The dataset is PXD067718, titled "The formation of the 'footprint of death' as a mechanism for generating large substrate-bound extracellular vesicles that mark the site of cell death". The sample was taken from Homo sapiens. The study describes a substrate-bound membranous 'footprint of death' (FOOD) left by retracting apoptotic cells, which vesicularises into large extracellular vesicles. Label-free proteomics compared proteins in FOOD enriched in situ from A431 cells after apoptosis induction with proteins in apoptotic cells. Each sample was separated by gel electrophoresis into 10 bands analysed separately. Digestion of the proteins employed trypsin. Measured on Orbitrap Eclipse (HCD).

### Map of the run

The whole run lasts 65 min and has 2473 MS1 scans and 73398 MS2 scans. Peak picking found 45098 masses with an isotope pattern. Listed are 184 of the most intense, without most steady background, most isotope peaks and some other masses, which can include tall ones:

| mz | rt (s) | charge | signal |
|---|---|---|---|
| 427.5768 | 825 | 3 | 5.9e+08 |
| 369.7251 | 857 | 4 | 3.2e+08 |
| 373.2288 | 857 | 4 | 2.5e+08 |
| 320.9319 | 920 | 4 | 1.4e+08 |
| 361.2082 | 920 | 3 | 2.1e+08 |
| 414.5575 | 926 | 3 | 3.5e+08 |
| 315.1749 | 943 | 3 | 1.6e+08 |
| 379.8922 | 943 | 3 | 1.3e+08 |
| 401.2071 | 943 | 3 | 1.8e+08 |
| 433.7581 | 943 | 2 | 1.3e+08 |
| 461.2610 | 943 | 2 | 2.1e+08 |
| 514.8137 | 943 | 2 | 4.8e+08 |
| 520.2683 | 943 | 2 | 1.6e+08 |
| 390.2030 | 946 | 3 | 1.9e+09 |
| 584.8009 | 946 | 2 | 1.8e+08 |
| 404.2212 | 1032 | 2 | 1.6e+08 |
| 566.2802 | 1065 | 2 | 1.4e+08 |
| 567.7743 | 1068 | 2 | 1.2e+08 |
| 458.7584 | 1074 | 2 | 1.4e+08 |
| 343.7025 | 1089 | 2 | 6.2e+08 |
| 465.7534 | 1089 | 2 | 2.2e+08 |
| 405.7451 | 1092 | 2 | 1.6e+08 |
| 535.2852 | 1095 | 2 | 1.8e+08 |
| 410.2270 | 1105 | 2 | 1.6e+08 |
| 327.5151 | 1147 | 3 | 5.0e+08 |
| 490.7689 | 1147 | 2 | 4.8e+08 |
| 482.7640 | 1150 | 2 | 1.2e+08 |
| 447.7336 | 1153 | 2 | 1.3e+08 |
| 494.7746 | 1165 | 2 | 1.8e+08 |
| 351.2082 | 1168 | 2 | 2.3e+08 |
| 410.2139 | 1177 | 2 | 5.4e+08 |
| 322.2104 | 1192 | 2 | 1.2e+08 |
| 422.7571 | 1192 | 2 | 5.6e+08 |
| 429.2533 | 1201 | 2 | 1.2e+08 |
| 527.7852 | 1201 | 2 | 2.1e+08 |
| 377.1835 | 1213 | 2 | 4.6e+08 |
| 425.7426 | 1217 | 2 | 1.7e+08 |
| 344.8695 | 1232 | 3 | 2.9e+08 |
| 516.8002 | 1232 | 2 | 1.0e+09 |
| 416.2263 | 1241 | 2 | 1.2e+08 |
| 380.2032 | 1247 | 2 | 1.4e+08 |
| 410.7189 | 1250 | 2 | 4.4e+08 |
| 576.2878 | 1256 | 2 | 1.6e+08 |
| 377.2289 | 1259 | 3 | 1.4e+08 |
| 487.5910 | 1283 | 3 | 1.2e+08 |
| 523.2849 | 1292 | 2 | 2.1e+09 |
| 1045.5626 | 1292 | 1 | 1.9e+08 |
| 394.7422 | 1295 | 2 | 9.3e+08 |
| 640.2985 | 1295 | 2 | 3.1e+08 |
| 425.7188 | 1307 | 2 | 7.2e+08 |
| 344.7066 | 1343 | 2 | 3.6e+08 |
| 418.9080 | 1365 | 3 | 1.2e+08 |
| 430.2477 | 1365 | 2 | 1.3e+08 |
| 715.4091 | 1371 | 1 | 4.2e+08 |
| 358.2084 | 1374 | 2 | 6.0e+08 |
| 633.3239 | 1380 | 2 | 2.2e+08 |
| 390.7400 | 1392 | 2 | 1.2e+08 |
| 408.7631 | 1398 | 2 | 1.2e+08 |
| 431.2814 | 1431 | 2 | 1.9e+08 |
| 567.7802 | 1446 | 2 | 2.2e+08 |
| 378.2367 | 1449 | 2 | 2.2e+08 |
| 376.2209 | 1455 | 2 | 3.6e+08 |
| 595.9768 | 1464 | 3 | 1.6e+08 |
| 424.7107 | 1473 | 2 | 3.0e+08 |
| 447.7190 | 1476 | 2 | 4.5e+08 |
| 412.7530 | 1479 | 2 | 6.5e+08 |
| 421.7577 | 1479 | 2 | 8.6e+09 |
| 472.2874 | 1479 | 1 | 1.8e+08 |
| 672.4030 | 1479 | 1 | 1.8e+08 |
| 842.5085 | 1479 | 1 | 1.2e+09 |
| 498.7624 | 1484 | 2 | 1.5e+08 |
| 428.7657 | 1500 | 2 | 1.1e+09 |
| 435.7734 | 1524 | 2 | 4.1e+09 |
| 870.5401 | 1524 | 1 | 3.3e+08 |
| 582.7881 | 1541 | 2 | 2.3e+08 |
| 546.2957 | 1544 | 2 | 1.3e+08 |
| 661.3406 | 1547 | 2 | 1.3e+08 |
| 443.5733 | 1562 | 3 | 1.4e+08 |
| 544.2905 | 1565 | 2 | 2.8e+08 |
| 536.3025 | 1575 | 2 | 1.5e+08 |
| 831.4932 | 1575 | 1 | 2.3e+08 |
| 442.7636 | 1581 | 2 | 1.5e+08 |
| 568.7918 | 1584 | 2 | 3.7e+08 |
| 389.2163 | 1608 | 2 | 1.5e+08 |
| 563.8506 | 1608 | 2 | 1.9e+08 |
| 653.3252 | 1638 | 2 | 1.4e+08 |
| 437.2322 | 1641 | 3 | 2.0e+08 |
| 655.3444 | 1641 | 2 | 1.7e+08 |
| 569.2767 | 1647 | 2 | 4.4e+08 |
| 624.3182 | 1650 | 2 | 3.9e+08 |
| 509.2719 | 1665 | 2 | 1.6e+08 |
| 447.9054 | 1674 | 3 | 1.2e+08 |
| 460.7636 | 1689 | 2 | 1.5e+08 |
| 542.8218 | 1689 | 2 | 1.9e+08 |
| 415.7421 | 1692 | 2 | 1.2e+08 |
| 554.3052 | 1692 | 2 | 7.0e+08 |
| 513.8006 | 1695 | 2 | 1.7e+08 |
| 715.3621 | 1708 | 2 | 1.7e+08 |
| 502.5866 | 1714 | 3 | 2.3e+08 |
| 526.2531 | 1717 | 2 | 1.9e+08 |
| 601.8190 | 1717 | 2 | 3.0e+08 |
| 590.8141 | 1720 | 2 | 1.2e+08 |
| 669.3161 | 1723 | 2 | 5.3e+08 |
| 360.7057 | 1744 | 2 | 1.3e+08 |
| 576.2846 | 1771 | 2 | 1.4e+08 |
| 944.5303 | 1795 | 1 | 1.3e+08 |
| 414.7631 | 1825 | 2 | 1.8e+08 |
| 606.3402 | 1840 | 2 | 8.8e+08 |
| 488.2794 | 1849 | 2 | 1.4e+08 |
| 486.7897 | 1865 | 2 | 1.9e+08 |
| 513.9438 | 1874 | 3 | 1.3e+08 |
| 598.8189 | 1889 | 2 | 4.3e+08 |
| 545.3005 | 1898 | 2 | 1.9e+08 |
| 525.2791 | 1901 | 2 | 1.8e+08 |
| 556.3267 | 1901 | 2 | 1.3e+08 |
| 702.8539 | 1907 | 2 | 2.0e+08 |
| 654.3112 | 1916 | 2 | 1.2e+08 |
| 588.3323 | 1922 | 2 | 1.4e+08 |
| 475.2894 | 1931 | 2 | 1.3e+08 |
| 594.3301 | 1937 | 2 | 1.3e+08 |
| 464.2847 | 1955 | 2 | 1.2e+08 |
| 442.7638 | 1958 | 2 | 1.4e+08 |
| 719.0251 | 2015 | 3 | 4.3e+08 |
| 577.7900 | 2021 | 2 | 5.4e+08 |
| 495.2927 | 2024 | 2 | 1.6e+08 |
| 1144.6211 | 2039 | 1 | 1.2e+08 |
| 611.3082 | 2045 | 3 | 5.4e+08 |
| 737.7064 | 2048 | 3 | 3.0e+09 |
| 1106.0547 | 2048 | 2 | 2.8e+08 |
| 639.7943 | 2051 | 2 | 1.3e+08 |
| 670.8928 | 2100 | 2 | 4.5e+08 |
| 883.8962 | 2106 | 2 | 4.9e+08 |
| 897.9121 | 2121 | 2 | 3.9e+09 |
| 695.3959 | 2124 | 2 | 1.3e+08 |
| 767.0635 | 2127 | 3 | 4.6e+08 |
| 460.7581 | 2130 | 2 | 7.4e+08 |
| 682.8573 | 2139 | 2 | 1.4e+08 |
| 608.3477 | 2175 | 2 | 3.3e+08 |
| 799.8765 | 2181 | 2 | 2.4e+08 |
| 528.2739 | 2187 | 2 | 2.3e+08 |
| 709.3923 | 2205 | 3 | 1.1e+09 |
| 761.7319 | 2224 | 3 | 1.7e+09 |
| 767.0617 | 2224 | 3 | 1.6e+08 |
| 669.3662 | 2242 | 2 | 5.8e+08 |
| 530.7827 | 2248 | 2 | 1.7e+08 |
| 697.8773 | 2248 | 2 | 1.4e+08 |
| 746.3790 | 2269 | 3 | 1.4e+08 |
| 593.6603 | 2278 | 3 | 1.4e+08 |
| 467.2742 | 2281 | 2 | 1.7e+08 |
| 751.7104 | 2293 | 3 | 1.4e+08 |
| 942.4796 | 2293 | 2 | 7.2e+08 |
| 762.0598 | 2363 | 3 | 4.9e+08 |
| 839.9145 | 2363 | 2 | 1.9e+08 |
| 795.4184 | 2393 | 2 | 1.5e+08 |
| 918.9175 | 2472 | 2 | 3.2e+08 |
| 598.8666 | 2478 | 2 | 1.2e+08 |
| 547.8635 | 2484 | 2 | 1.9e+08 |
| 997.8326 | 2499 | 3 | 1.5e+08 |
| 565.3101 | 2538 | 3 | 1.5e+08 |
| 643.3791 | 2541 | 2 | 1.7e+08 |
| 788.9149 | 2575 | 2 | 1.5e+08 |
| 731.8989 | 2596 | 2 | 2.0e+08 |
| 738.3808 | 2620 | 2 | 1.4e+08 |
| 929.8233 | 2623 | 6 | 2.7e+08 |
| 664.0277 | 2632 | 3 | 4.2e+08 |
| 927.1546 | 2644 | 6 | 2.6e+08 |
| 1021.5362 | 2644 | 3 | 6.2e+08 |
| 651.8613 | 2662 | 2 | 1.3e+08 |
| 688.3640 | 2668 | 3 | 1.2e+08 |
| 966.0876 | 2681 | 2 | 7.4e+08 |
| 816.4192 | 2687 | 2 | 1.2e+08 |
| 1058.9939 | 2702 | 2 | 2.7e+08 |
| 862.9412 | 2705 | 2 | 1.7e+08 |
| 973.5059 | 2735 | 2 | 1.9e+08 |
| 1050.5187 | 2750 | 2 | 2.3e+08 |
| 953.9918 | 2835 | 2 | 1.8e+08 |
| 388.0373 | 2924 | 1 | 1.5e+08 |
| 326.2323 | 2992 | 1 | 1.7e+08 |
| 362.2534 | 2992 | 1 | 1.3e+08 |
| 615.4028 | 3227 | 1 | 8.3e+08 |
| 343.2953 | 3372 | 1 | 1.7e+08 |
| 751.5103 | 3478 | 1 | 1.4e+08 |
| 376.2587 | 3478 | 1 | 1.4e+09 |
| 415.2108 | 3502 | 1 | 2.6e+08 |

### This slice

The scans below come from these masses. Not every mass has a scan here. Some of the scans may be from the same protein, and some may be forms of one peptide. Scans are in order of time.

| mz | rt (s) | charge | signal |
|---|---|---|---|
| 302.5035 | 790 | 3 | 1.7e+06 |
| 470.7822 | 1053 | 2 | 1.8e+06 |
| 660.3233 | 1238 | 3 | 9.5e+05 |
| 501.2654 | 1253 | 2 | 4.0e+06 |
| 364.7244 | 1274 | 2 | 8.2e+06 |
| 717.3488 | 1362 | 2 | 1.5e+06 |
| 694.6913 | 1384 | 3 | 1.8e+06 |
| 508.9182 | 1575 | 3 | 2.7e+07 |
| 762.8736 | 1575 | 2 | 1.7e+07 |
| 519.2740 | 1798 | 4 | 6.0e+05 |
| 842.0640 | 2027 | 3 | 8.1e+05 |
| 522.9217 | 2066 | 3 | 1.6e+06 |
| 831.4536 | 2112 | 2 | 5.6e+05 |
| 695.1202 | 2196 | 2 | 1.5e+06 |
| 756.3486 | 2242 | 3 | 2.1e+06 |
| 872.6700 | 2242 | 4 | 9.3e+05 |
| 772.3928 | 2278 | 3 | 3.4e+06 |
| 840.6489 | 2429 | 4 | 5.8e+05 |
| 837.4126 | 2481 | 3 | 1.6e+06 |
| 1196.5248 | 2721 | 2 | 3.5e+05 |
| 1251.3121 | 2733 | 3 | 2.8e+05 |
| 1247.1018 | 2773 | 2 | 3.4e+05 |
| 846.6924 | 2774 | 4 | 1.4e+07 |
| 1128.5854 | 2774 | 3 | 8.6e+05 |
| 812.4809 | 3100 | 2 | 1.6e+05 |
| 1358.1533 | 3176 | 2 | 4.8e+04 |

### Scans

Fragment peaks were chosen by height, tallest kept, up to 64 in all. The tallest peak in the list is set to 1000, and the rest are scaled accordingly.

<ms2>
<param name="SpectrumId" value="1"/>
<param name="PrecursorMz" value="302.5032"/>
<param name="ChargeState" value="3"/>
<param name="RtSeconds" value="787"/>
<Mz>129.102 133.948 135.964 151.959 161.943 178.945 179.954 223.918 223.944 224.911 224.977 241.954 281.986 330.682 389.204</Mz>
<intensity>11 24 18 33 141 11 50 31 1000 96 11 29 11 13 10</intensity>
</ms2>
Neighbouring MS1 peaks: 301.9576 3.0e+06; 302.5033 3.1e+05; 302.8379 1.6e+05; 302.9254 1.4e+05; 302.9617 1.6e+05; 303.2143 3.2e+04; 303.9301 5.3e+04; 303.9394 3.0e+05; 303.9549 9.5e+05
Ion assignments:
389.204 → y7^2+
129.102 → y1-18
What it could be:
#1 KIAPMM[Oxidation]AK (prob. 35%)
#2 KIAPM[Oxidation]MAK (prob. 25%)
Too few site-determining ions to place the modification firmly.

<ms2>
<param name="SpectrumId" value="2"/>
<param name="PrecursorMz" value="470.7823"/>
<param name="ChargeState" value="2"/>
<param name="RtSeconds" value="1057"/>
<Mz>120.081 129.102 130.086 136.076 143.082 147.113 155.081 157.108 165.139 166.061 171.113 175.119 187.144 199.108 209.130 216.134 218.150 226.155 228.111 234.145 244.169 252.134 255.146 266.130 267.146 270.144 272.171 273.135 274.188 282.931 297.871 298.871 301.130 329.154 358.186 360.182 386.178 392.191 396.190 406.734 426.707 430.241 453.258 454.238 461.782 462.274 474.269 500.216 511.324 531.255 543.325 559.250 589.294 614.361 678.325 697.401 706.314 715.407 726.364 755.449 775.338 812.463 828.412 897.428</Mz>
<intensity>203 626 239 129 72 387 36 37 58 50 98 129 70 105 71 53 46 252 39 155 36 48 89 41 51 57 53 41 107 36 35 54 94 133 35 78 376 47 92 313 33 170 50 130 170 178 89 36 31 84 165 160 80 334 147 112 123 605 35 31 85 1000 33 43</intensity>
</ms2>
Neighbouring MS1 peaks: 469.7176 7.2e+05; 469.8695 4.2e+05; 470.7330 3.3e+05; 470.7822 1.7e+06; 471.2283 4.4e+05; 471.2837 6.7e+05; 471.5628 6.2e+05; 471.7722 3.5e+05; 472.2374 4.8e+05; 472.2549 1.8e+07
Ion assignments:
175.119 → y1 +R
272.171 → y2 +P
430.241 → y4 +SA
543.325 → y5 +L
614.361 → y6 +A
715.407 → y7 +T
812.463 → y8 +P
406.734 → y8^2+
226.155 → b2 +KP
511.324 → b5 +TAL
157.108 → y1-18
255.146 → y2-17
697.401 → y7-18
209.130 → b2-17
461.782 → precursor-18^2+
462.274 → precursor-17^2+
171.113 → int. PT-28
199.108 → int. PT
252.134 → int. PTA-18
270.144 → int. PTA
What it could be:
#1 KPTALSAPR (prob. 99%)

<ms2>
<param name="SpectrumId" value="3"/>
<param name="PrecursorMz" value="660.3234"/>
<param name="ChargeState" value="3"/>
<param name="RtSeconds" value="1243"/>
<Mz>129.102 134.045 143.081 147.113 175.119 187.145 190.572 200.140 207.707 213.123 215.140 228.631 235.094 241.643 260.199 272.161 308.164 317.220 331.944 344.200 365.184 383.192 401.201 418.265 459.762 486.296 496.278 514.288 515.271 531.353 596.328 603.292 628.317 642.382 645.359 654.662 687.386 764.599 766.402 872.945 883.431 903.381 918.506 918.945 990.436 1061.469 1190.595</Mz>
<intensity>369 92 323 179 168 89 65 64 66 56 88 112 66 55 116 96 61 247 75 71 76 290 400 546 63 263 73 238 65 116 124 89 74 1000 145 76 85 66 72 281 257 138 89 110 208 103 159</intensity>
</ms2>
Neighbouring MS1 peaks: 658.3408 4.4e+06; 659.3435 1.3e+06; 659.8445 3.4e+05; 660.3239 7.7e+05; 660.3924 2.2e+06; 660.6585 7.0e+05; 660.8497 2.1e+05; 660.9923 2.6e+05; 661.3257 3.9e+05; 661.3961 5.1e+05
Ion assignments:
134.045 → y1 +D
235.094 → y2 +T
903.381 → y8
1061.469 → y10 +AS
883.431 → y17^2+
918.945 → y18^2+ +A
143.081 → b2 +AA
918.506 → b10
459.762 → b10^2+
645.359 → b14^2+
872.945 → b18^2+
What it could be:
#1 AAAPRPPVSAASGRPQDDTD (prob. 90%)

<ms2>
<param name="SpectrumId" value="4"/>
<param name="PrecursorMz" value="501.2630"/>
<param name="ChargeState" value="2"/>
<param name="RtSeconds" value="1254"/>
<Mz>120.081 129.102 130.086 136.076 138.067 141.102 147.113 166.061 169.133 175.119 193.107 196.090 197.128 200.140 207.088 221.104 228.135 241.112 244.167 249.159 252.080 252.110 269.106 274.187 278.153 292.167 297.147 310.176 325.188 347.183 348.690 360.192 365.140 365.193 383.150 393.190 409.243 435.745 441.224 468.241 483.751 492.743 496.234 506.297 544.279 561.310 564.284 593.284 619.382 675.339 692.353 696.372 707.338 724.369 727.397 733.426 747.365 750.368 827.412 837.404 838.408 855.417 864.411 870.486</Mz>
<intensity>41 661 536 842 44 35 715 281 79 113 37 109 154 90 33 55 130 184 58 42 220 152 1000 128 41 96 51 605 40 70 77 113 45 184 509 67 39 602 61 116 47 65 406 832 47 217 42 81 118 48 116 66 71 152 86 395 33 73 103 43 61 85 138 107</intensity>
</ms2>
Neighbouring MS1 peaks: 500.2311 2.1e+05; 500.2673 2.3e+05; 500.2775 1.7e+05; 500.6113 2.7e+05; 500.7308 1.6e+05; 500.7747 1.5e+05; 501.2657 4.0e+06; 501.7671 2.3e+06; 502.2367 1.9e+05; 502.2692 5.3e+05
Ion assignments:
147.113 → y1 +K
310.176 → y2 +Y
409.243 → y3 +V
506.297 → y4 +P
619.382 → y5 +I
733.426 → y6 +N
870.486 → y7 +H
435.745 → y7^2+
269.106 → b2 +MH
383.150 → b3 +N
496.234 → b4 +I
593.284 → b5 +P
297.147 → b5^2+
692.353 → b6 +V
855.417 → b7 +Y
129.102 → y1-18
130.086 → y1-17
292.167 → y2-18
365.140 → b3-18
837.404 → b7-18
241.112 → a2
468.241 → a4
169.133 → int. PV-28
197.128 → int. PV
200.140 → int. NI-28
228.135 → int. NI
252.110 → int. HN
325.188 → int. NIP
360.192 → int. PVY
365.193 → int. HNI
136.076 → immonium Y
What it could be:
#1 MHNIPVYK (prob. 90%)

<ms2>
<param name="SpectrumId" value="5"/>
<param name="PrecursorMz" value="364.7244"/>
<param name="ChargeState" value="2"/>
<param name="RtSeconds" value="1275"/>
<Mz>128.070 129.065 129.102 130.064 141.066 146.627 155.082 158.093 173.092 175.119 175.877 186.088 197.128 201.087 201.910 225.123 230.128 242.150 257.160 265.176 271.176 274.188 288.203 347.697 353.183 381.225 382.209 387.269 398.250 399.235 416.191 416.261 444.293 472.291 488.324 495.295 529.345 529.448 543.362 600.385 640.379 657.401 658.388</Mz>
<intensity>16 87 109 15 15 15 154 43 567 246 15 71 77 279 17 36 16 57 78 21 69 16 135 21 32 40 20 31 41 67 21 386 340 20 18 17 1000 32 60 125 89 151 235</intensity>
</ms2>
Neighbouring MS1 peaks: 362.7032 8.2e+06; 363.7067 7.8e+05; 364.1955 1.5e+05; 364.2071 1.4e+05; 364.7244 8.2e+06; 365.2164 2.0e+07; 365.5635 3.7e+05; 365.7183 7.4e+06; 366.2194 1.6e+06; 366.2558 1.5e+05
Ion assignments:
175.119 → y1 +R
274.188 → y2 +V
387.269 → y3 +L
444.293 → y4 +G
543.362 → y5 +V
600.385 → y6 +G
657.401 → y7 +G
129.065 → b2 +AG
186.088 → b3 +G
257.160 → y2-17
640.379 → y7-17
158.093 → a3
What it could be:
#1 AGGVGLVR (prob. 99%)

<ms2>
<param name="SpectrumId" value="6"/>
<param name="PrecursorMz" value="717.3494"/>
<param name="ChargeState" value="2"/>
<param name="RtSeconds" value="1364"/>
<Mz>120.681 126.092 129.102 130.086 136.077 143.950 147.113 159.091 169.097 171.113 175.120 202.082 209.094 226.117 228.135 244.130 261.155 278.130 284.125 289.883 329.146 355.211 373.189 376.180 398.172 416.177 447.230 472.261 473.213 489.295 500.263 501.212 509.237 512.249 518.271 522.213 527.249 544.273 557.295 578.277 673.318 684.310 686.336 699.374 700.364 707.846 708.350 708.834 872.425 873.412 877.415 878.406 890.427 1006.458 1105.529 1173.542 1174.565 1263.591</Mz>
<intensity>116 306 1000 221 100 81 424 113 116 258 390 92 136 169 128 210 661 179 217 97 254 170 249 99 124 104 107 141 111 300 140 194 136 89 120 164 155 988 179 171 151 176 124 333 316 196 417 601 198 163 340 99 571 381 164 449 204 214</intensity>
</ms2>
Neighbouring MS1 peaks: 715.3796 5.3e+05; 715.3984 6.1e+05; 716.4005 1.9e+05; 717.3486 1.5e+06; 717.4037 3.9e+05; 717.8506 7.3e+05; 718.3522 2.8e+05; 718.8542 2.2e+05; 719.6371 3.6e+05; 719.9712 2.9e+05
Ion assignments:
147.113 → y1 +K
261.155 → y2 +N
376.180 → y3 +D
544.273 → y5 +PA
673.318 → y6 +E
877.415 → y8 +GF
1006.458 → y9 +E
1105.529 → y10 +V
1263.591 → y12 +GT
171.113 → b1 +[Acetyl]-K
228.135 → b2 +G
557.295 → b5 +TVE
890.427 → b8 +GFE
1173.542 → b11 +PAD
129.102 → y1-18
130.086 → y1-17
244.130 → y2-17
527.249 → y5-17
872.425 → b8-18
873.412 → b8-17
578.277 → b11-18^2+
708.350 → precursor-18^2+
708.834 → precursor-17^2+
169.097 → int. PA
284.125 → int. PAD
What it could be:
#1 [Acetyl]-KGTVEGFEPADNK (prob. 90%)

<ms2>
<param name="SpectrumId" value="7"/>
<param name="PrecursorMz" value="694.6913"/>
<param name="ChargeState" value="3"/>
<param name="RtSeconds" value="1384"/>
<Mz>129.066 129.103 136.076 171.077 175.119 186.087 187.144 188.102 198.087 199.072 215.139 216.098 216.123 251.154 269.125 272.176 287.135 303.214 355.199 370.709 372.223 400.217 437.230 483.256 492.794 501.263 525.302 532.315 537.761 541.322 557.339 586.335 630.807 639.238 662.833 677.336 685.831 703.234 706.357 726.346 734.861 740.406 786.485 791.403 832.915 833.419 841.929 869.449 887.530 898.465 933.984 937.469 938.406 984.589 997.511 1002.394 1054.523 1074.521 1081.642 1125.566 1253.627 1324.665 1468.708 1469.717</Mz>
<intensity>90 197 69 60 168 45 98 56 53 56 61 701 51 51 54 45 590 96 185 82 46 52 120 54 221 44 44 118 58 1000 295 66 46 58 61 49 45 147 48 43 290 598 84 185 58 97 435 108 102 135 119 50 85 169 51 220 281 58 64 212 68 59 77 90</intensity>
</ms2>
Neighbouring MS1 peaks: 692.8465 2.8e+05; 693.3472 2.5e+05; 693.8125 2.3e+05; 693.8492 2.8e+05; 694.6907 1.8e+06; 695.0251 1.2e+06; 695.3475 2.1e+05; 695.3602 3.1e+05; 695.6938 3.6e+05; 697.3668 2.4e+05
Ion assignments:
175.119 → y1 +R
303.214 → y2 +K
586.335 → y5 +PGE
740.406 → y7 +PG
370.709 → y7^2+
869.449 → y8 +E
997.511 → y9 +Q
1054.523 → y10 +G
1125.566 → y11 +A
1253.627 → y12 +Q
1324.665 → y13 +A
662.833 → y13^2+
706.357 → y14^2+ +S
1468.708 → y15 +G
734.861 → y15^2+
791.403 → y16^2+ +L
841.929 → y17^2+ +T
898.465 → y18^2+ +I
933.984 → y19^2+ +A
216.098 → b2 +TN
287.135 → b3 +A
400.217 → b4 +I
501.263 → b5 +T
726.346 → y15-17^2+
832.915 → y17-18^2+
833.419 → y17-17^2+
198.087 → b2-18
199.072 → b2-17
269.125 → b3-18
483.256 → b5-18
188.102 → a2
372.223 → a4
129.066 → int. AG
186.087 → int. NA
187.144 → int. IT-28
215.139 → int. IT
1469.717 → y15 isotope
What it could be:
#1 TNAITLGSAQAGQEPGPGEKR (prob. 99%)

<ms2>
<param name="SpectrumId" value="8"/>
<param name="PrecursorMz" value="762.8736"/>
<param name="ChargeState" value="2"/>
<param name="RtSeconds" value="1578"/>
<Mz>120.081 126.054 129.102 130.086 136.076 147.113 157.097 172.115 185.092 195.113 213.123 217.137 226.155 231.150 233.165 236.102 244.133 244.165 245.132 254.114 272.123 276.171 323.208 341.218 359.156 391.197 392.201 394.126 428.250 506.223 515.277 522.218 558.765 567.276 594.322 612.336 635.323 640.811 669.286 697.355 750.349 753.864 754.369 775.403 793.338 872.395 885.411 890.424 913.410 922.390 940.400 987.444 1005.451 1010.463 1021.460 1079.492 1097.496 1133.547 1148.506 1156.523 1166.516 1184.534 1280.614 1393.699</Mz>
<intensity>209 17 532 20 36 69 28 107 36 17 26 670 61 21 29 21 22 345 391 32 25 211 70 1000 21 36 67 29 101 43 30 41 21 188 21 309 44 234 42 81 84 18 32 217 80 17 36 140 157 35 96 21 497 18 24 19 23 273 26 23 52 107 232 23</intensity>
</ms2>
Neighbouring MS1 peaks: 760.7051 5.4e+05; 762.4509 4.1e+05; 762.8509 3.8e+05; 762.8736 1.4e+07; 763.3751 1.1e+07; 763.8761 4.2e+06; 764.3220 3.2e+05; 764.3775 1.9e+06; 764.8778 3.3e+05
Ion assignments:
147.113 → y1 +K
244.165 → y2 +P
341.218 → y3 +P
428.250 → y4 +S
515.277 → y5 +S
612.336 → y6 +P
775.403 → y7 +Y
890.424 → y8 +D
1005.451 → y9 +D
1133.547 → y10 +K
567.276 → y10^2+
1280.614 → y11 +F
640.811 → y11^2+
1393.699 → y12 +L
697.355 → y12^2+
245.132 → b2 +ML
392.201 → b3 +F
635.323 → b5 +KD
750.349 → b6 +D
913.410 → b7 +Y
1010.463 → b8 +P
1097.496 → b9 +S
1184.534 → b10 +S
129.102 → y1-18
130.086 → y1-17
226.155 → y2-18
323.208 → y3-18
594.322 → y6-18
987.444 → y9-18
558.765 → y10-17^2+
1079.492 → b9-18
1166.516 → b10-18
217.137 → a2
885.411 → a7
753.864 → precursor-18^2+
157.097 → int. PS-28
185.092 → int. PS
195.113 → int. PP
254.114 → int. PSS-18
272.123 → int. PSS
276.171 → int. FK
359.156 → int. KDD
391.197 → int. FKD
394.126 → int. DDY
506.223 → int. FKDD
522.218 → int. KDDY
120.081 → immonium F
136.076 → immonium Y
754.369 → precursor-18^2+ isotope
What it could be:
#1 MLFKDDYPSSPPK (prob. 99%)

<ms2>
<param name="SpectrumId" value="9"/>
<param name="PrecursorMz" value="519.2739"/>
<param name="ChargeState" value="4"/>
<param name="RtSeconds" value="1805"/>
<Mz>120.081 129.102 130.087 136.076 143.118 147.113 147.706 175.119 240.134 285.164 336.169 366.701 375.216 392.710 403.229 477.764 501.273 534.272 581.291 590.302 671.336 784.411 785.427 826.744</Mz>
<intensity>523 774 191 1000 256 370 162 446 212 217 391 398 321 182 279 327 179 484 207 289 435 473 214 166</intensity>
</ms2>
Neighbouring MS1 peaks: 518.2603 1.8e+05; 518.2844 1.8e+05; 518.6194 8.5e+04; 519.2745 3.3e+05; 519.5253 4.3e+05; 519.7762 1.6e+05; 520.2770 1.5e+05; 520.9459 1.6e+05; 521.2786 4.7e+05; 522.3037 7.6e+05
Ion assignments:
175.119 → y1 +R
403.229 → y3 +LD
534.272 → y4 +M
671.336 → y5 +H
336.169 → y5^2+
784.411 → y6 +L
392.710 → y6^2+
477.764 → y8^2+ +GI
501.273 → b4
590.302 → y10-17^2+
136.076 → immonium Y
What it could be:
#1 KDKELYTQNGILHMLDR (prob. 90%)

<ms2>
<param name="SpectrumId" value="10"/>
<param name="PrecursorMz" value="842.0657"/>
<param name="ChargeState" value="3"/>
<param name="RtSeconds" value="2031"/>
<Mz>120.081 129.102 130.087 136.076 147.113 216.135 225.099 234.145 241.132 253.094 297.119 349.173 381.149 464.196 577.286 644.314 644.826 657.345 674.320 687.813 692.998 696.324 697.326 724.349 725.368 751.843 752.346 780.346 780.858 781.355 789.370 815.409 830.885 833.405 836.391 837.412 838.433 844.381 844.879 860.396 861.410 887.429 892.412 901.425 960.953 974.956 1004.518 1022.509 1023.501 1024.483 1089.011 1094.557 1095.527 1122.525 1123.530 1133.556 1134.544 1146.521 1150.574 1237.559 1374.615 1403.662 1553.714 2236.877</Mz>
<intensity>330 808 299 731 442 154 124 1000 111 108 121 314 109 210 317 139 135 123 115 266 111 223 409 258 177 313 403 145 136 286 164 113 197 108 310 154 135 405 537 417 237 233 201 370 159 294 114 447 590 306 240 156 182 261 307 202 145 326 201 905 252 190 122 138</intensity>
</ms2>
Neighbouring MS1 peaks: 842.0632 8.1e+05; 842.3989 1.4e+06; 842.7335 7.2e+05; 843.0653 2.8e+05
Ion assignments:
147.113 → y1 +K
234.145 → y2 +S
349.173 → y3 +D
464.196 → y4 +D
577.286 → y5 +L
724.349 → y6 +F
1022.509 → y9 +GQL
1150.574 → y10 +Q
644.314 → y11^2+ +H
697.326 → b5
860.396 → b6 +Y
1122.525 → b8 +YV
1237.559 → b9 +D
1374.615 → b10 +H
687.813 → b10^2+
751.843 → b11^2+ +Q
780.346 → b12^2+ +G
844.381 → b13^2+ +Q
129.102 → y1-18
130.087 → y1-17
216.135 → y2-18
1004.518 → y9-18
1133.556 → y10-17
241.132 → b2-17
892.412 → b14-17^2+
836.391 → precursor-17^3+
225.099 → int. DH-28
253.094 → int. DH
381.149 → int. DHQ
120.081 → immonium F
136.076 → immonium Y
752.346 → b11^2+ isotope
844.879 → b13^2+ isotope
1123.530 → b8 isotope
What it could be:
#1 TREYFYYVDHQGQLFLDDSK (prob. 99%)

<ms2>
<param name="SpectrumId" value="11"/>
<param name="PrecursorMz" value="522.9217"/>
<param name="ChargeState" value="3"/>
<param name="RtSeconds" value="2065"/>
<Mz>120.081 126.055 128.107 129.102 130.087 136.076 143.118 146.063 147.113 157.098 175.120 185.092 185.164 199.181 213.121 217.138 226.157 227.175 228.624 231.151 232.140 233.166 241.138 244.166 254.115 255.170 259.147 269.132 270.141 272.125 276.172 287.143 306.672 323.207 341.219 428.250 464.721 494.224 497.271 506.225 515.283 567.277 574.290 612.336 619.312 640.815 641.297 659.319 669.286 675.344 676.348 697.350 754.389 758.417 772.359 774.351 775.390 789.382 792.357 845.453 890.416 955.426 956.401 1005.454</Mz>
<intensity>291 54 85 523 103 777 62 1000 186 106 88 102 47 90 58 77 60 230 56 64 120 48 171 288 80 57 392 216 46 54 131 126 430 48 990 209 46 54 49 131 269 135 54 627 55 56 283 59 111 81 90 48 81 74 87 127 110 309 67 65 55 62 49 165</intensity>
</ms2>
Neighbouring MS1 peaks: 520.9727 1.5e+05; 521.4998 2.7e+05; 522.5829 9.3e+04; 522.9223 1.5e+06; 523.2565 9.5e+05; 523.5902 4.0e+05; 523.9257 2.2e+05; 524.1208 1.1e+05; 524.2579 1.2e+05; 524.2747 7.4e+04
Compared with scan 8, the neutral mass is about 42.01 Da heavier. The peaks in common include scan 8's y3, y4, y5, y6, y9, y10^2+, y11^2+ and y12^2+. Shifted by that mass: that scan's b2 to 287.143, b6 to 792.357, b7 to 955.426.
Ion assignments:
147.113 → y1 +K
244.166 → y2 +P
341.219 → y3 +P
428.250 → y4 +S
515.283 → y5 +S
612.336 → y6 +P
306.672 → y6^2+
1005.454 → y9 +DDY
567.277 → y10^2+ +K
640.815 → y11^2+ +F
697.350 → y12^2+ +L
287.143 → b2 +[Acetyl]-ML
792.357 → b6
955.426 → b7 +Y
129.102 → y1-18
130.087 → y1-17
226.157 → y2-18
323.207 → y3-18
497.271 → y5-18
494.224 → y9-18^2+
269.132 → b2-18
659.319 → b5-18
774.351 → b6-18
146.063 → a1
259.147 → a2
157.098 → int. PS-28
185.092 → int. PS
254.115 → int. PSS-18
272.125 → int. PSS
276.172 → int. FK
506.225 → int. FKDD
120.081 → immonium F
136.076 → immonium Y
What it could be:
#1 [Acetyl]-MLFKDDYPSSPPK (prob. 80%)

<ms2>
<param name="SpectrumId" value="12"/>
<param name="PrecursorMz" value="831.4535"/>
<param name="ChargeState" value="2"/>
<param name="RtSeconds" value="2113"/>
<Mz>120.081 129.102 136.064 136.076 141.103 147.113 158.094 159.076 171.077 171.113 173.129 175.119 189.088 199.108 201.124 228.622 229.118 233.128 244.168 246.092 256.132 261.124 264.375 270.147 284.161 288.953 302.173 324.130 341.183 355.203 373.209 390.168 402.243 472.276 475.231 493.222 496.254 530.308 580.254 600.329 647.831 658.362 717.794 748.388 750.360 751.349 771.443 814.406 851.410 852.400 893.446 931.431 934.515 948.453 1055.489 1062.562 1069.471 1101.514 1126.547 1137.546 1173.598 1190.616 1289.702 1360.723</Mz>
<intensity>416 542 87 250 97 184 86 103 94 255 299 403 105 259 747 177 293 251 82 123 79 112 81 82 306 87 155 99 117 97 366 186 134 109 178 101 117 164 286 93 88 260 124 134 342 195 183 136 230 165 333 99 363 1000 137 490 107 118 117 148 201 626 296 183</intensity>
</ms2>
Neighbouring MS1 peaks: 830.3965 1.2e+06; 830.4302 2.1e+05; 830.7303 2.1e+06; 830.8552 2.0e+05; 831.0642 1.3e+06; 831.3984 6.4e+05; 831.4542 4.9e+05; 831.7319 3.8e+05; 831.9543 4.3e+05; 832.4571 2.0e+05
Ion assignments:
175.119 → y1 +R
402.243 → y3 +NI
530.308 → y4 +Q
658.362 → y5 +Q
771.443 → y6 +I
934.515 → y7 +Y
1062.562 → y8 +Q
1190.616 → y9 +Q
1289.702 → y10 +V
1360.723 → y11 +A
189.088 → b2 +ST
302.173 → b3 +L
373.209 → b4 +A
472.276 → b5 +V
600.329 → b6 +Q
158.094 → y1-17
1173.598 → y9-17
171.077 → b2-18
284.161 → b3-18
355.203 → b4-18
136.076 → immonium Y
What it could be:
#1 STLAVQQYIQQNIR (prob. 99%)

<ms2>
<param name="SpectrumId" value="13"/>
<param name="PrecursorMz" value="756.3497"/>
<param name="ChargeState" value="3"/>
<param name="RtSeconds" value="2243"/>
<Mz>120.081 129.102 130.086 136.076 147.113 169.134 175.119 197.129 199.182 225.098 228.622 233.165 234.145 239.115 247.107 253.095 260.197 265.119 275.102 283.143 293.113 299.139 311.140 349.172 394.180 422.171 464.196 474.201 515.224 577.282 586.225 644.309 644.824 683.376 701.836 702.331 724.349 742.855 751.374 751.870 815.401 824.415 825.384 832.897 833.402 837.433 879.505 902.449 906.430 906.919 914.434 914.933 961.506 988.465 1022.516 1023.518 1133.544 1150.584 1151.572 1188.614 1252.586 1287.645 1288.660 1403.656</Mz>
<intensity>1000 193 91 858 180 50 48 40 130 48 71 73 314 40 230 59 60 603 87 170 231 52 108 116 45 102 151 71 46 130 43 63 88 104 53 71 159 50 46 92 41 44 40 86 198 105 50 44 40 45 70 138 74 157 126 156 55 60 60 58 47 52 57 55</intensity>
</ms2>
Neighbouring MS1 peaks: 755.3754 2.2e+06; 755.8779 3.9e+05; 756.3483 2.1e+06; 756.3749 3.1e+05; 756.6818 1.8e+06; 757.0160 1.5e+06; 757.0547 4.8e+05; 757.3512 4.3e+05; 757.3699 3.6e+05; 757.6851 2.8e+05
Relative to scan 10, this peptide measures about 257.15 Da lighter. The peaks in common include that scan's y2, y3, y4, y5, y6, y9, y10 and y11^2+.
Ion assignments:
147.113 → y1 +K
234.145 → y2 +S
349.172 → y3 +D
464.196 → y4 +D
577.282 → y5 +L
724.349 → y6 +F
837.433 → y7 +L
1022.516 → y9 +GQ
1150.584 → y10 +Q
1287.645 → y11 +H
644.309 → y11^2+
701.836 → y12^2+ +D
751.374 → y13^2+ +V
832.897 → y14^2+ +Y
914.434 → y15^2+ +Y
293.113 → b2 +EY
129.102 → y1-18
130.086 → y1-17
1133.544 → y10-17
742.855 → y13-17^2+
275.102 → b2-18
422.171 → b3-18
265.119 → a2
225.098 → int. DH-28
253.095 → int. DH
283.143 → int. YF-28
311.140 → int. YF
474.201 → int. YFY
515.224 → int. YVDH
120.081 → immonium F
136.076 → immonium Y
702.331 → y12^2+ isotope
914.933 → y15^2+ isotope
1023.518 → y9 isotope
1288.660 → y11 isotope
What it could be:
#1 EYFYYVDHQGQLFLDDSK (prob. 99%)

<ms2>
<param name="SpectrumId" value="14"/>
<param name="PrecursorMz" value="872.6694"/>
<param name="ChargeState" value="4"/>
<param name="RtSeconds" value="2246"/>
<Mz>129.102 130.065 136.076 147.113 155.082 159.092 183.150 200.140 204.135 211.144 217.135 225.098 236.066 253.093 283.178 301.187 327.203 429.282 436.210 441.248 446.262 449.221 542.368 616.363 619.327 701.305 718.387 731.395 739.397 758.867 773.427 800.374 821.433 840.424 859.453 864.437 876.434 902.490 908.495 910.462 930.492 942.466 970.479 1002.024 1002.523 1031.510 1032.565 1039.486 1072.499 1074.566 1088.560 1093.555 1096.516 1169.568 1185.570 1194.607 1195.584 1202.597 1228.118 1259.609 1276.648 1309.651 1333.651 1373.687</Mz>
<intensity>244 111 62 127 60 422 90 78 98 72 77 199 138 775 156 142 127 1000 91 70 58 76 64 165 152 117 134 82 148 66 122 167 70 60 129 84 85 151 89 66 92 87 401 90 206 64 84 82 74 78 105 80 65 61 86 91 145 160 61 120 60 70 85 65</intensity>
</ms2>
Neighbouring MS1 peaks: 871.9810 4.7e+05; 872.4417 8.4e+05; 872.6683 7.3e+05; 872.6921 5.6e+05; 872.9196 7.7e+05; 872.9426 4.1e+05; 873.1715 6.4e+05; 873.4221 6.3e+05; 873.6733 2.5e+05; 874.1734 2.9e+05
Ion assignments:
147.113 → y1 +K
429.282 → y4 +PGK
542.368 → y5 +I
773.427 → y7 +C[Carbamidomethyl]A
902.490 → y8 +E
1088.560 → y9 +W
1202.597 → y10 +N
1333.651 → y11 +M
1039.486 → y18^2+
1096.516 → y19^2+ +N
1259.609 → y22^2+ +PTK
253.093 → b2 +DH
701.305 → b6
800.374 → b7 +V
436.210 → b8^2+ +A
970.479 → b9 +V
840.424 → b16^2+
129.102 → y1-18
1185.570 → y10-17
225.098 → a2
155.082 → int. PG
183.150 → int. IP-28
211.144 → int. IP
283.178 → int. PGK
327.203 → int. PTK
441.248 → int. PTKN
449.221 → int. PFGF
619.327 → int. PFGFVA
159.092 → immonium W
What it could be:
#1 DHPFGFVAVPTKNPDGTM[Oxidation]NLMNWEC[Carbamidomethyl]AIPGKK (prob. 85%)
#2 DHPFGFVAVPTKNPDGTMNLM[Oxidation]NWEC[Carbamidomethyl]AIPGKK (prob. 15%)
Too few site-determining ions to place the modification firmly.

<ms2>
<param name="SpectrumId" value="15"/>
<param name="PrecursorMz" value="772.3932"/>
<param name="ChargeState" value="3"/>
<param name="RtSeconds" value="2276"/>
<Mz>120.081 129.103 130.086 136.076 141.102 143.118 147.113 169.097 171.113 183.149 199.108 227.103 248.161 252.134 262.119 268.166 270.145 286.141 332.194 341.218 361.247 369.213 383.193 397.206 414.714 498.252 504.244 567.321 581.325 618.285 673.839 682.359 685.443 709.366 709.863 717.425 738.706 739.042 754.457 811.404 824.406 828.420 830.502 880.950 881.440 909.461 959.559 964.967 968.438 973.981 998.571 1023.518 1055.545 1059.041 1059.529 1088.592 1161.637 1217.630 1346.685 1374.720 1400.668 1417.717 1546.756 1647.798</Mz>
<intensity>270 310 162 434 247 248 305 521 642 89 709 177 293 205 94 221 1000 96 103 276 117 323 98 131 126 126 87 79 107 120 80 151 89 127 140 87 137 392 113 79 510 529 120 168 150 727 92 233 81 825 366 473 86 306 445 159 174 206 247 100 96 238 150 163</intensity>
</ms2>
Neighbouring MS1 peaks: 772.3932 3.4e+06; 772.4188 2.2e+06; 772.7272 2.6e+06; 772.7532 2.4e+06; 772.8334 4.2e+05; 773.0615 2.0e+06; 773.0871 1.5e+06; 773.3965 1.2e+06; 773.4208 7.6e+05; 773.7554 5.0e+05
Ion assignments:
147.113 → y1 +K
248.161 → y2 +T
361.247 → y3 +L
717.425 → y6 +RAE
830.502 → y7 +L
959.559 → y8 +E
1088.592 → y9 +E
1217.630 → y10 +E
1346.685 → y11 +E
673.839 → y11^2+
1417.717 → y12 +A
709.366 → y12^2+
1546.756 → y13 +E
1647.798 → y14 +T
824.406 → y14^2+
880.950 → y15^2+ +L
909.461 → y16^2+ +G
973.981 → y17^2+ +E
1023.518 → y18^2+ +V
1059.041 → y19^2+ +A
738.706 → y20^3+ +P
199.108 → b2 +TP
270.145 → b3 +A
369.213 → b4 +V
498.252 → b5 +E
129.103 → y1-18
130.086 → y1-17
1400.668 → y12-17
964.967 → y17-18^2+
252.134 → b3-18
171.113 → a2
341.218 → a4
141.102 → int. PA-28
169.097 → int. PA
268.166 → int. PAV
286.141 → int. VEG
397.206 → int. PAVE
709.863 → y12^2+ isotope
What it could be:
#1 TPAVEGLTEAEEEELRAELTK (prob. 99%)

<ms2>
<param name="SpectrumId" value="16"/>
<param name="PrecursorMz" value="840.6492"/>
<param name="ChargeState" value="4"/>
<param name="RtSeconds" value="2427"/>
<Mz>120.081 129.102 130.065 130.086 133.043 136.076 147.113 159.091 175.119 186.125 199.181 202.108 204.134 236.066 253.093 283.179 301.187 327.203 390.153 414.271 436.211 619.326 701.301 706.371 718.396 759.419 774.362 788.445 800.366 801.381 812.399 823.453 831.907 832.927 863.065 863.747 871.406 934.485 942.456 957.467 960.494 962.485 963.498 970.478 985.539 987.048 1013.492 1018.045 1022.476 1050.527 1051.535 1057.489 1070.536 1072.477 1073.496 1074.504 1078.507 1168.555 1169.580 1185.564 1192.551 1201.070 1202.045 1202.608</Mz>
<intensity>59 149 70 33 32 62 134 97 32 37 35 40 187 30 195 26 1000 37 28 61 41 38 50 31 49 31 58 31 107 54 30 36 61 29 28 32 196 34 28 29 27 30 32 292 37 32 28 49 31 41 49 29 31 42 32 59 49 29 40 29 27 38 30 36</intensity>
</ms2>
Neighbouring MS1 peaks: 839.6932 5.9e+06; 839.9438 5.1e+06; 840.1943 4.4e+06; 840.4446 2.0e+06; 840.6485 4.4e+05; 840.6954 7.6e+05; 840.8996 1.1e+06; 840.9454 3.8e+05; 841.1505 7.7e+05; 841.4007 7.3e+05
Against scan 14, the neutral mass is about 128.08 Da lighter. Shared peaks include that scan's b2, b6, b7, b8^2+, b9 and y1. Moved by the same mass: scan 14's y10 to 1074.504 (y9 here).
Ion assignments:
147.113 → y1 +K
204.134 → y2 +G
301.187 → y3 +P
414.271 → y4 +I
1074.504 → y9
253.093 → b2 +DH
701.301 → b6
800.366 → b7 +V
871.406 → b8 +A
436.211 → b8^2+
970.478 → b9 +V
129.102 → y1-18
130.086 → y1-17
186.125 → y2-18
283.179 → y3-18
942.456 → y8-18
831.907 → b16-17^2+
327.203 → int. PTK
619.326 → int. PFGFVA
120.081 → immonium F
133.043 → immonium C(cam)
159.091 → immonium W
What it could be:
#1 DHPFGFVAVPTKNPDGTMNLM[Oxidation]NWEC[Carbamidomethyl]AIPGK (prob. 50%)
#2 DHPFGFVAVPTKNPDGTM[Oxidation]NLMNWEC[Carbamidomethyl]AIPGK (prob. 35%)
Too few site-determining ions to place the modification firmly.

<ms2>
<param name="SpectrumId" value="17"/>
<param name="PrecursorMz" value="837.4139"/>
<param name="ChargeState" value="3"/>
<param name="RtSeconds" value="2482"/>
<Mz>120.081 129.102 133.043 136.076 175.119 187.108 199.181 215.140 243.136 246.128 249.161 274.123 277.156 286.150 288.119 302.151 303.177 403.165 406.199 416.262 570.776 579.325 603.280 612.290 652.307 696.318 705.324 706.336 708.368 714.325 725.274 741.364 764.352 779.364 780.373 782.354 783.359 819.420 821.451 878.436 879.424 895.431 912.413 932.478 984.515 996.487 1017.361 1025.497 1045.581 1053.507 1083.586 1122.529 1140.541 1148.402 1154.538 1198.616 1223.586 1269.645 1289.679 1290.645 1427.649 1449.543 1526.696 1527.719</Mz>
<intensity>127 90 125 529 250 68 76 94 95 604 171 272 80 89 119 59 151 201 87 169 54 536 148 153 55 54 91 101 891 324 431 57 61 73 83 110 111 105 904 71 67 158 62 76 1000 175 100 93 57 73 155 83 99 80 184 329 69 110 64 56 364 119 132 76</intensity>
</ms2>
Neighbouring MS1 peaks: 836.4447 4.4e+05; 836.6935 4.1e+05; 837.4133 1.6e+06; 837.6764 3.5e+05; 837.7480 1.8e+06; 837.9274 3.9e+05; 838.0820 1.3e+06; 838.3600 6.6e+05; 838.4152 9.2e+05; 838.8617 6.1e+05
Ion assignments:
175.119 → y1 +R
303.177 → y2 +Q
416.262 → y3 +I
579.325 → y4 +Y
708.368 → y5 +E
821.451 → y6 +L
984.515 → y7 +Y
1083.586 → y8 +V
1198.616 → y9 +D
1269.645 → y10 +A
274.123 → b2 +C[Carbamidomethyl]L
403.165 → b3 +E
782.354 → b6 +LEH
895.431 → b7 +L
996.487 → b8 +T
1053.507 → b9 +G
1140.541 → b10 +S
570.776 → b10^2+
1427.649 → b13 +TAD
714.325 → b13^2+
1526.696 → b14 +V
286.150 → y2-17
764.352 → b6-18
1122.529 → b10-18
1223.586 → b11-18
612.290 → b11-18^2+
705.324 → b13-18^2+
133.043 → a1
246.128 → a2
215.140 → int. LT
243.136 → int. LE
249.161 → int. YL-28
277.156 → int. YL
288.119 → int. TAD
406.199 → int. YLE
136.076 → immonium Y
783.359 → b6 isotope
What it could be:
#1 C[Carbamidomethyl]LELEHLTGSTADVYLEYIQR (prob. 99%)

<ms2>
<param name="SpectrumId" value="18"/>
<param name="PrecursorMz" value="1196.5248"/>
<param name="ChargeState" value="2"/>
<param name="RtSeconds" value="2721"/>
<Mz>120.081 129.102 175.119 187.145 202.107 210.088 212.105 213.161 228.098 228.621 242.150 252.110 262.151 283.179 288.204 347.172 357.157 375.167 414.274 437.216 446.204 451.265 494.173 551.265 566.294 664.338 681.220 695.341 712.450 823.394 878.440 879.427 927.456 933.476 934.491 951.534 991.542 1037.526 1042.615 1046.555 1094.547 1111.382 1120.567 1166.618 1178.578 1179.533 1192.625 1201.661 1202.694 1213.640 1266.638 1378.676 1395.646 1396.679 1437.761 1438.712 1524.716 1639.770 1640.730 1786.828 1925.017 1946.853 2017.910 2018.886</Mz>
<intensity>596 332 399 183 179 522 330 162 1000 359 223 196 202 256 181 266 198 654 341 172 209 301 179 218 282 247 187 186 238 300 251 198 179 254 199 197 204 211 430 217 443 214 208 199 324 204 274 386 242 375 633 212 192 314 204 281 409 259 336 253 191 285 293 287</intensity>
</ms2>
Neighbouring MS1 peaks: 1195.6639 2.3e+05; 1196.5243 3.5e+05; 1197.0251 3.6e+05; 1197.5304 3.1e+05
Ion assignments:
175.119 → y1 +R
288.204 → y2 +L
451.265 → y3 +Y
566.294 → y4 +D
695.341 → y5 +E
823.394 → y6 +Q
1037.526 → y8 +TI
1094.547 → y9 +G
1266.638 → y11 +AT
1524.716 → y13 +EE
1639.770 → y14 +D
1786.828 → y15 +F
1946.853 → y16 +C[Carbamidomethyl]
2017.910 → y17 +A
228.098 → b2 +[Acetyl]-NA
375.167 → b3 +F
446.204 → b4 +A
1178.578 → y10-17
210.088 → b2-18
357.157 → b3-18
347.172 → a3
242.150 → int. IQ
494.173 → int. AC[Carbamidomethyl]FD
120.081 → immonium F
What it could be:
#1 [Acetyl]-NAFAC[Carbamidomethyl]FDEEATGTIQEDYLR (prob. 80%)

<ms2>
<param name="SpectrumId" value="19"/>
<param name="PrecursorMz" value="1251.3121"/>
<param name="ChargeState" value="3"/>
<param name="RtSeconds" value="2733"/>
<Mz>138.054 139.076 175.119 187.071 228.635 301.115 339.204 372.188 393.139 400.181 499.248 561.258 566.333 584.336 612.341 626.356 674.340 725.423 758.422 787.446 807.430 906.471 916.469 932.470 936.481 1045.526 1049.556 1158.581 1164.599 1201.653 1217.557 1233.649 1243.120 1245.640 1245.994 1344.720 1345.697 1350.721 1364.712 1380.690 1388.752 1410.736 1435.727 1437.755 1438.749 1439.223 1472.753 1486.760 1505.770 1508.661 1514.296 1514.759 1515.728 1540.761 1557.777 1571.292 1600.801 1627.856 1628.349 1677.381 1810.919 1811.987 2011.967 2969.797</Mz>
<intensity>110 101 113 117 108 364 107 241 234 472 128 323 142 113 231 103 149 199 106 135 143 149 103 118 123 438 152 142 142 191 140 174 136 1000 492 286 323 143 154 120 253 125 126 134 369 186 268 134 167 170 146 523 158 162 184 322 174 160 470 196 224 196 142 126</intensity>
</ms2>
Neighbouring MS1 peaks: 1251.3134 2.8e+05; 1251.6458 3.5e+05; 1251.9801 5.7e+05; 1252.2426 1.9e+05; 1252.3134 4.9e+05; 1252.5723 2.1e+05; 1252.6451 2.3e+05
Ion assignments:
175.119 → y1 +R
561.258 → y4 +EEQ
674.340 → y5 +L
787.446 → y6 +I
916.469 → y7 +E
1045.526 → y8 +E
1158.581 → y9 +I
1245.640 → y10 +S
1344.720 → y11 +V
1472.753 → y12 +Q
1600.801 → y13 +Q
1810.919 → y15 +PL
187.071 → b2 +GE
301.115 → b3 +N
400.181 → b4 +V
499.248 → b5 +V
612.341 → b6 +L
725.423 → b7 +L
1505.770 → y26-17^2+
1364.712 → b13-17
1345.697 → b25-17^2+
372.188 → a4
584.336 → a6
339.204 → int. PLQ
566.333 → int. PLQQV
What it could be:
#1 GENVVLLGEIDLEKESDTPLQQVSIEEILEEQR (prob. 99%)

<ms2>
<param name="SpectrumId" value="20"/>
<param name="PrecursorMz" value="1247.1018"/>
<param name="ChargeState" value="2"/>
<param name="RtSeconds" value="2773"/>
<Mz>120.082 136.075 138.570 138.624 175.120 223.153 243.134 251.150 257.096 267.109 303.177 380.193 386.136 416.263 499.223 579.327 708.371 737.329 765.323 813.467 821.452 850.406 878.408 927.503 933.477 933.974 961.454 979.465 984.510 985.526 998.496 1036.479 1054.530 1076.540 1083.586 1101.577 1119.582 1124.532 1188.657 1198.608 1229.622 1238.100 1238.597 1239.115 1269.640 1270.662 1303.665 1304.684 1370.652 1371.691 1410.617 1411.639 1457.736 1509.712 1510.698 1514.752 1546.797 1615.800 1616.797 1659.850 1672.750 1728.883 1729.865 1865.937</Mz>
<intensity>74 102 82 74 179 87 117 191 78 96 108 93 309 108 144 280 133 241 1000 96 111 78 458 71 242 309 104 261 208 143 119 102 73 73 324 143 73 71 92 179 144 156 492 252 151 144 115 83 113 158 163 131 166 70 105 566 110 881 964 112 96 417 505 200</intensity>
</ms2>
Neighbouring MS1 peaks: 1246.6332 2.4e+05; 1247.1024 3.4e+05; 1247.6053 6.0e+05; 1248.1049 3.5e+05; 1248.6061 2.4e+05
Against scan 17, this peptide measures about 17.03 Da lighter. Recurring here: scan 17's y3, y4, y5, y6, y7, y8, y9 and y10. Moved by the same mass: scan 17's b2 to 257.096, b3 to 386.136, b6 to 765.323, b7 to 878.408, b8 to 979.465.
Ion assignments:
175.120 → y1 +R
303.177 → y2 +Q
416.263 → y3 +I
579.327 → y4 +Y
708.371 → y5 +E
821.452 → y6 +L
984.510 → y7 +Y
1083.586 → y8 +V
1198.608 → y9 +D
1269.640 → y10 +A
1457.736 → y12 +ST
1514.752 → y13 +G
1615.800 → y14 +T
1728.883 → y15 +L
1865.937 → y16 +H
933.477 → y16^2+
1054.530 → y18^2+ +LE
257.096 → b2 +C[Pyro-carbamidomethyl]L
386.136 → b3 +E
499.223 → b4 +L
765.323 → b6 +EH
878.408 → b7 +L
979.465 → b8 +T
1036.479 → b9 +G
1410.617 → b13
1509.712 → b14 +V
1672.750 → b15 +Y
961.454 → b8-18
737.329 → a6
1238.100 → precursor-18^2+
1238.597 → precursor-17^2+
223.153 → int. HL-28
243.134 → int. LE
251.150 → int. HL
267.109 → int. EH
380.193 → int. LEH
136.075 → immonium Y
933.974 → y16^2+ isotope
1616.797 → y14 isotope
What it could be:
#1 C[Pyro-carbamidomethyl]LELEHLTGSTADVYLEYIQR (prob. 75%)

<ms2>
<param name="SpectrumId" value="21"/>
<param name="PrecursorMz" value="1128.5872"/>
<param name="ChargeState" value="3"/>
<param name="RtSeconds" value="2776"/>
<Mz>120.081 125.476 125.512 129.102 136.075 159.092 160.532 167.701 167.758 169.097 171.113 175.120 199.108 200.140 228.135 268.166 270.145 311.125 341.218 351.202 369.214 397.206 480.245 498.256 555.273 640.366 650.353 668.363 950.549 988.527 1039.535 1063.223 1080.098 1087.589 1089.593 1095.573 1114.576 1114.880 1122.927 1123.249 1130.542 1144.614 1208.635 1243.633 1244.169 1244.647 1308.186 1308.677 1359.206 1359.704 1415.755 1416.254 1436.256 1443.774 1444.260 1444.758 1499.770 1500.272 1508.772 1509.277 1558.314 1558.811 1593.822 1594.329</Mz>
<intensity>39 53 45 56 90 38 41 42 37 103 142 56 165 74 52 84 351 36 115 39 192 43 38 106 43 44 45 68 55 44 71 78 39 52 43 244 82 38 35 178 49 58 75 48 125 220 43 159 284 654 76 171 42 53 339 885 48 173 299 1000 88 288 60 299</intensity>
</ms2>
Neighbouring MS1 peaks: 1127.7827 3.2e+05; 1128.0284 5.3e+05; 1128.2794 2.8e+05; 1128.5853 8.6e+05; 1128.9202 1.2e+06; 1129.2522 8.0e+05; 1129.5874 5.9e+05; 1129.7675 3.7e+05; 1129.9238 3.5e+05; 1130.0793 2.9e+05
Against scan 15, the neutral mass is about 1068.58 Da heavier. The peaks in common include scan 15's b2, b3, b4 and b5. Moved by the same mass, divided by the ion's charge: scan 15's y12^2+ to 1243.633 (y21^2+ here), y16^2+ to 1443.774 (y25^2+ here).
Ion assignments:
175.120 → y1 +R
988.527 → y8
1087.589 → y9 +V
1243.633 → y21^2+
1308.186 → y22^2+ +E
1443.774 → y25^2+ +GLT
199.108 → b2 +TP
270.145 → b3 +A
369.214 → b4 +V
498.256 → b5 +E
555.273 → b6 +G
668.363 → b7 +L
1499.770 → y26-17^2+
351.202 → b4-18
480.245 → b5-18
650.353 → b7-18
171.113 → a2
341.218 → a4
640.366 → a7
1122.927 → precursor-17^3+
What it could be:
#1 TPAVEGLTEAEEEELRAELTKVEEEIVTLR (prob. 90%)

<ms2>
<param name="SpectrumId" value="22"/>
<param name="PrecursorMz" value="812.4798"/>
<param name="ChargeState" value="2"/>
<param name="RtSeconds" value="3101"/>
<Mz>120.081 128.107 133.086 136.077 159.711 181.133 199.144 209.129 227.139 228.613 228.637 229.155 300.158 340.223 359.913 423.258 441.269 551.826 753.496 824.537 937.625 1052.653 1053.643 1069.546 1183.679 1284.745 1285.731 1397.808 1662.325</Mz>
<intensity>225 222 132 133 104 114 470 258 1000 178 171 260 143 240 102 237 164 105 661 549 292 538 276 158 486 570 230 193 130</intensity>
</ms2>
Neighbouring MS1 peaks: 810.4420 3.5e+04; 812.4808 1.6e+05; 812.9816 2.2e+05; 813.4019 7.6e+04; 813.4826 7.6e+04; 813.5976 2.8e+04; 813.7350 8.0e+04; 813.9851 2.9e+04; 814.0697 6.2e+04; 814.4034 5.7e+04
Ion assignments:
753.496 → y7
824.537 → y8 +A
937.625 → y9 +L
1052.653 → y10 +D
1183.679 → y11 +M
1284.745 → y12 +T
1397.808 → y13 +L
227.139 → b2 +[Acetyl]-LA
340.223 → b3 +L
441.269 → b4 +T
209.129 → b2-18
423.258 → b4-18
128.107 → a1
199.144 → a2
300.158 → int. DLA
What it could be:
#1 [Acetyl]-LALTMDLAPLLLAAR (prob. 85%)

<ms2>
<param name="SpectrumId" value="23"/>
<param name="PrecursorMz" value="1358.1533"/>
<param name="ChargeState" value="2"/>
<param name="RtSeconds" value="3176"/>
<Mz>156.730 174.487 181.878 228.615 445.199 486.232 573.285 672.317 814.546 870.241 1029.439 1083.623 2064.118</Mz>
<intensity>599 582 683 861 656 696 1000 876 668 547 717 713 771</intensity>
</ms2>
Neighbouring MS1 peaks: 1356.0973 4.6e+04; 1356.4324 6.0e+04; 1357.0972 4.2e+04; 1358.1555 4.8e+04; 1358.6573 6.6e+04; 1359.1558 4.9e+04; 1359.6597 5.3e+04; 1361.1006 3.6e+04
Ion assignments:
445.199 → y4
573.285 → y5 +K
486.232 → b4
672.317 → b5 +W
What it could be:
#1 [Gln->pyro-Glu]-QFVQWDELLC[Carbamidomethyl]QLEAATQVKPAEE (prob. 60%)

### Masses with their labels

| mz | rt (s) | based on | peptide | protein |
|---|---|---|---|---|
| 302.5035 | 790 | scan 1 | KIAPMM[Oxidation]AK (only a guess) | ELOA, if the peptide is right |
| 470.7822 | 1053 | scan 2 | KPTALSAPR | MOB3A |
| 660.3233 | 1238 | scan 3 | AAAPRPPVSAASGRPQDDTD | WIPF2 |
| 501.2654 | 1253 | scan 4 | MHNIPVYK | MRPL49 |
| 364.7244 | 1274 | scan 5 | AGGVGLVR | C8orf82 |
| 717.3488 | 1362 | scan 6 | [Acetyl]-KGTVEGFEPADNK | SRP14 |
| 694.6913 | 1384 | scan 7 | TNAITLGSAQAGQEPGPGEKR | RAB25 |
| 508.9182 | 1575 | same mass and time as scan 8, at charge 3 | MLFKDDYPSSPPK | UBE2I |
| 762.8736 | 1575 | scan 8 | MLFKDDYPSSPPK | UBE2I |
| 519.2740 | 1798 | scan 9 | KDKELYTQNGILHMLDR | SSU72 |
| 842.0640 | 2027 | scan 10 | TREYFYYVDHQGQLFLDDSK | C8orf82 |
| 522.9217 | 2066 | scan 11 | [Acetyl]-MLFKDDYPSSPPK (uncertain) | UBE2I, if the peptide is right |
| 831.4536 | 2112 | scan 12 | STLAVQQYIQQNIR | MOB4 |
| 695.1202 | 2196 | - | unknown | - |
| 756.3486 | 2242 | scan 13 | EYFYYVDHQGQLFLDDSK | C8orf82 |
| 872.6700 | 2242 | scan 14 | DHPFGFVAVPTKNPDGTM[Oxidation]NLMNWEC[Carbamidomethyl]AIPGKK (site uncertain) | UBE2I |
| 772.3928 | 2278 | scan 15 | TPAVEGLTEAEEEELRAELTK | TPD52L2 |
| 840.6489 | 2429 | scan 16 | DHPFGFVAVPTKNPDGTMNLM[Oxidation]NWEC[Carbamidomethyl]AIPGK (site uncertain) | UBE2I |
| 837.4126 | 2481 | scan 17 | C[Carbamidomethyl]LELEHLTGSTADVYLEYIQR | MRPS10 |
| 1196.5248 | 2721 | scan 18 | [Acetyl]-NAFAC[Carbamidomethyl]FDEEATGTIQEDYLR (uncertain) | MYL12A (or a close relative), if the peptide is right |
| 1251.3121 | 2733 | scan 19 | GENVVLLGEIDLEKESDTPLQQVSIEEILEEQR | LSM1 |
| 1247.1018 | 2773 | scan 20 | C[Pyro-carbamidomethyl]LELEHLTGSTADVYLEYIQR (uncertain) | MRPS10, if the peptide is right |
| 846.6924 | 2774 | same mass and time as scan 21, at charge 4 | TPAVEGLTEAEEEELRAELTKVEEEIVTLR | TPD52L2 |
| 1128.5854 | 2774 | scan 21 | TPAVEGLTEAEEEELRAELTKVEEEIVTLR | TPD52L2 |
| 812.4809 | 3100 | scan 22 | [Acetyl]-LALTMDLAPLLLAAR | C8orf82 |
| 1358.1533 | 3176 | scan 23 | [Gln->pyro-Glu]-QFVQWDELLC[Carbamidomethyl]QLEAATQVKPAEE (uncertain) | DCTN3, if the peptide is right |

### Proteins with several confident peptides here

- Scans 5, 10, 13 and 22: 4 peptides of UPF0598 protein C8orf82 (C8orf82, Q6P1X6). These scans cover residues 40-59, 162-169 and 200-214 of its 216 residues.
- Scans 8, 14 and 16: 3 peptides of SUMO-conjugating enzyme UBC9 (UBE2I, P63279). These scans cover residues 19-49 and 62-74 of its 158 residues. Scan 11 may belong here too.
- Scans 15 and 21: 2 peptides of Tumor protein D54 (TPD52L2, O43399). These scans cover residues 35-64 of its 206 residues.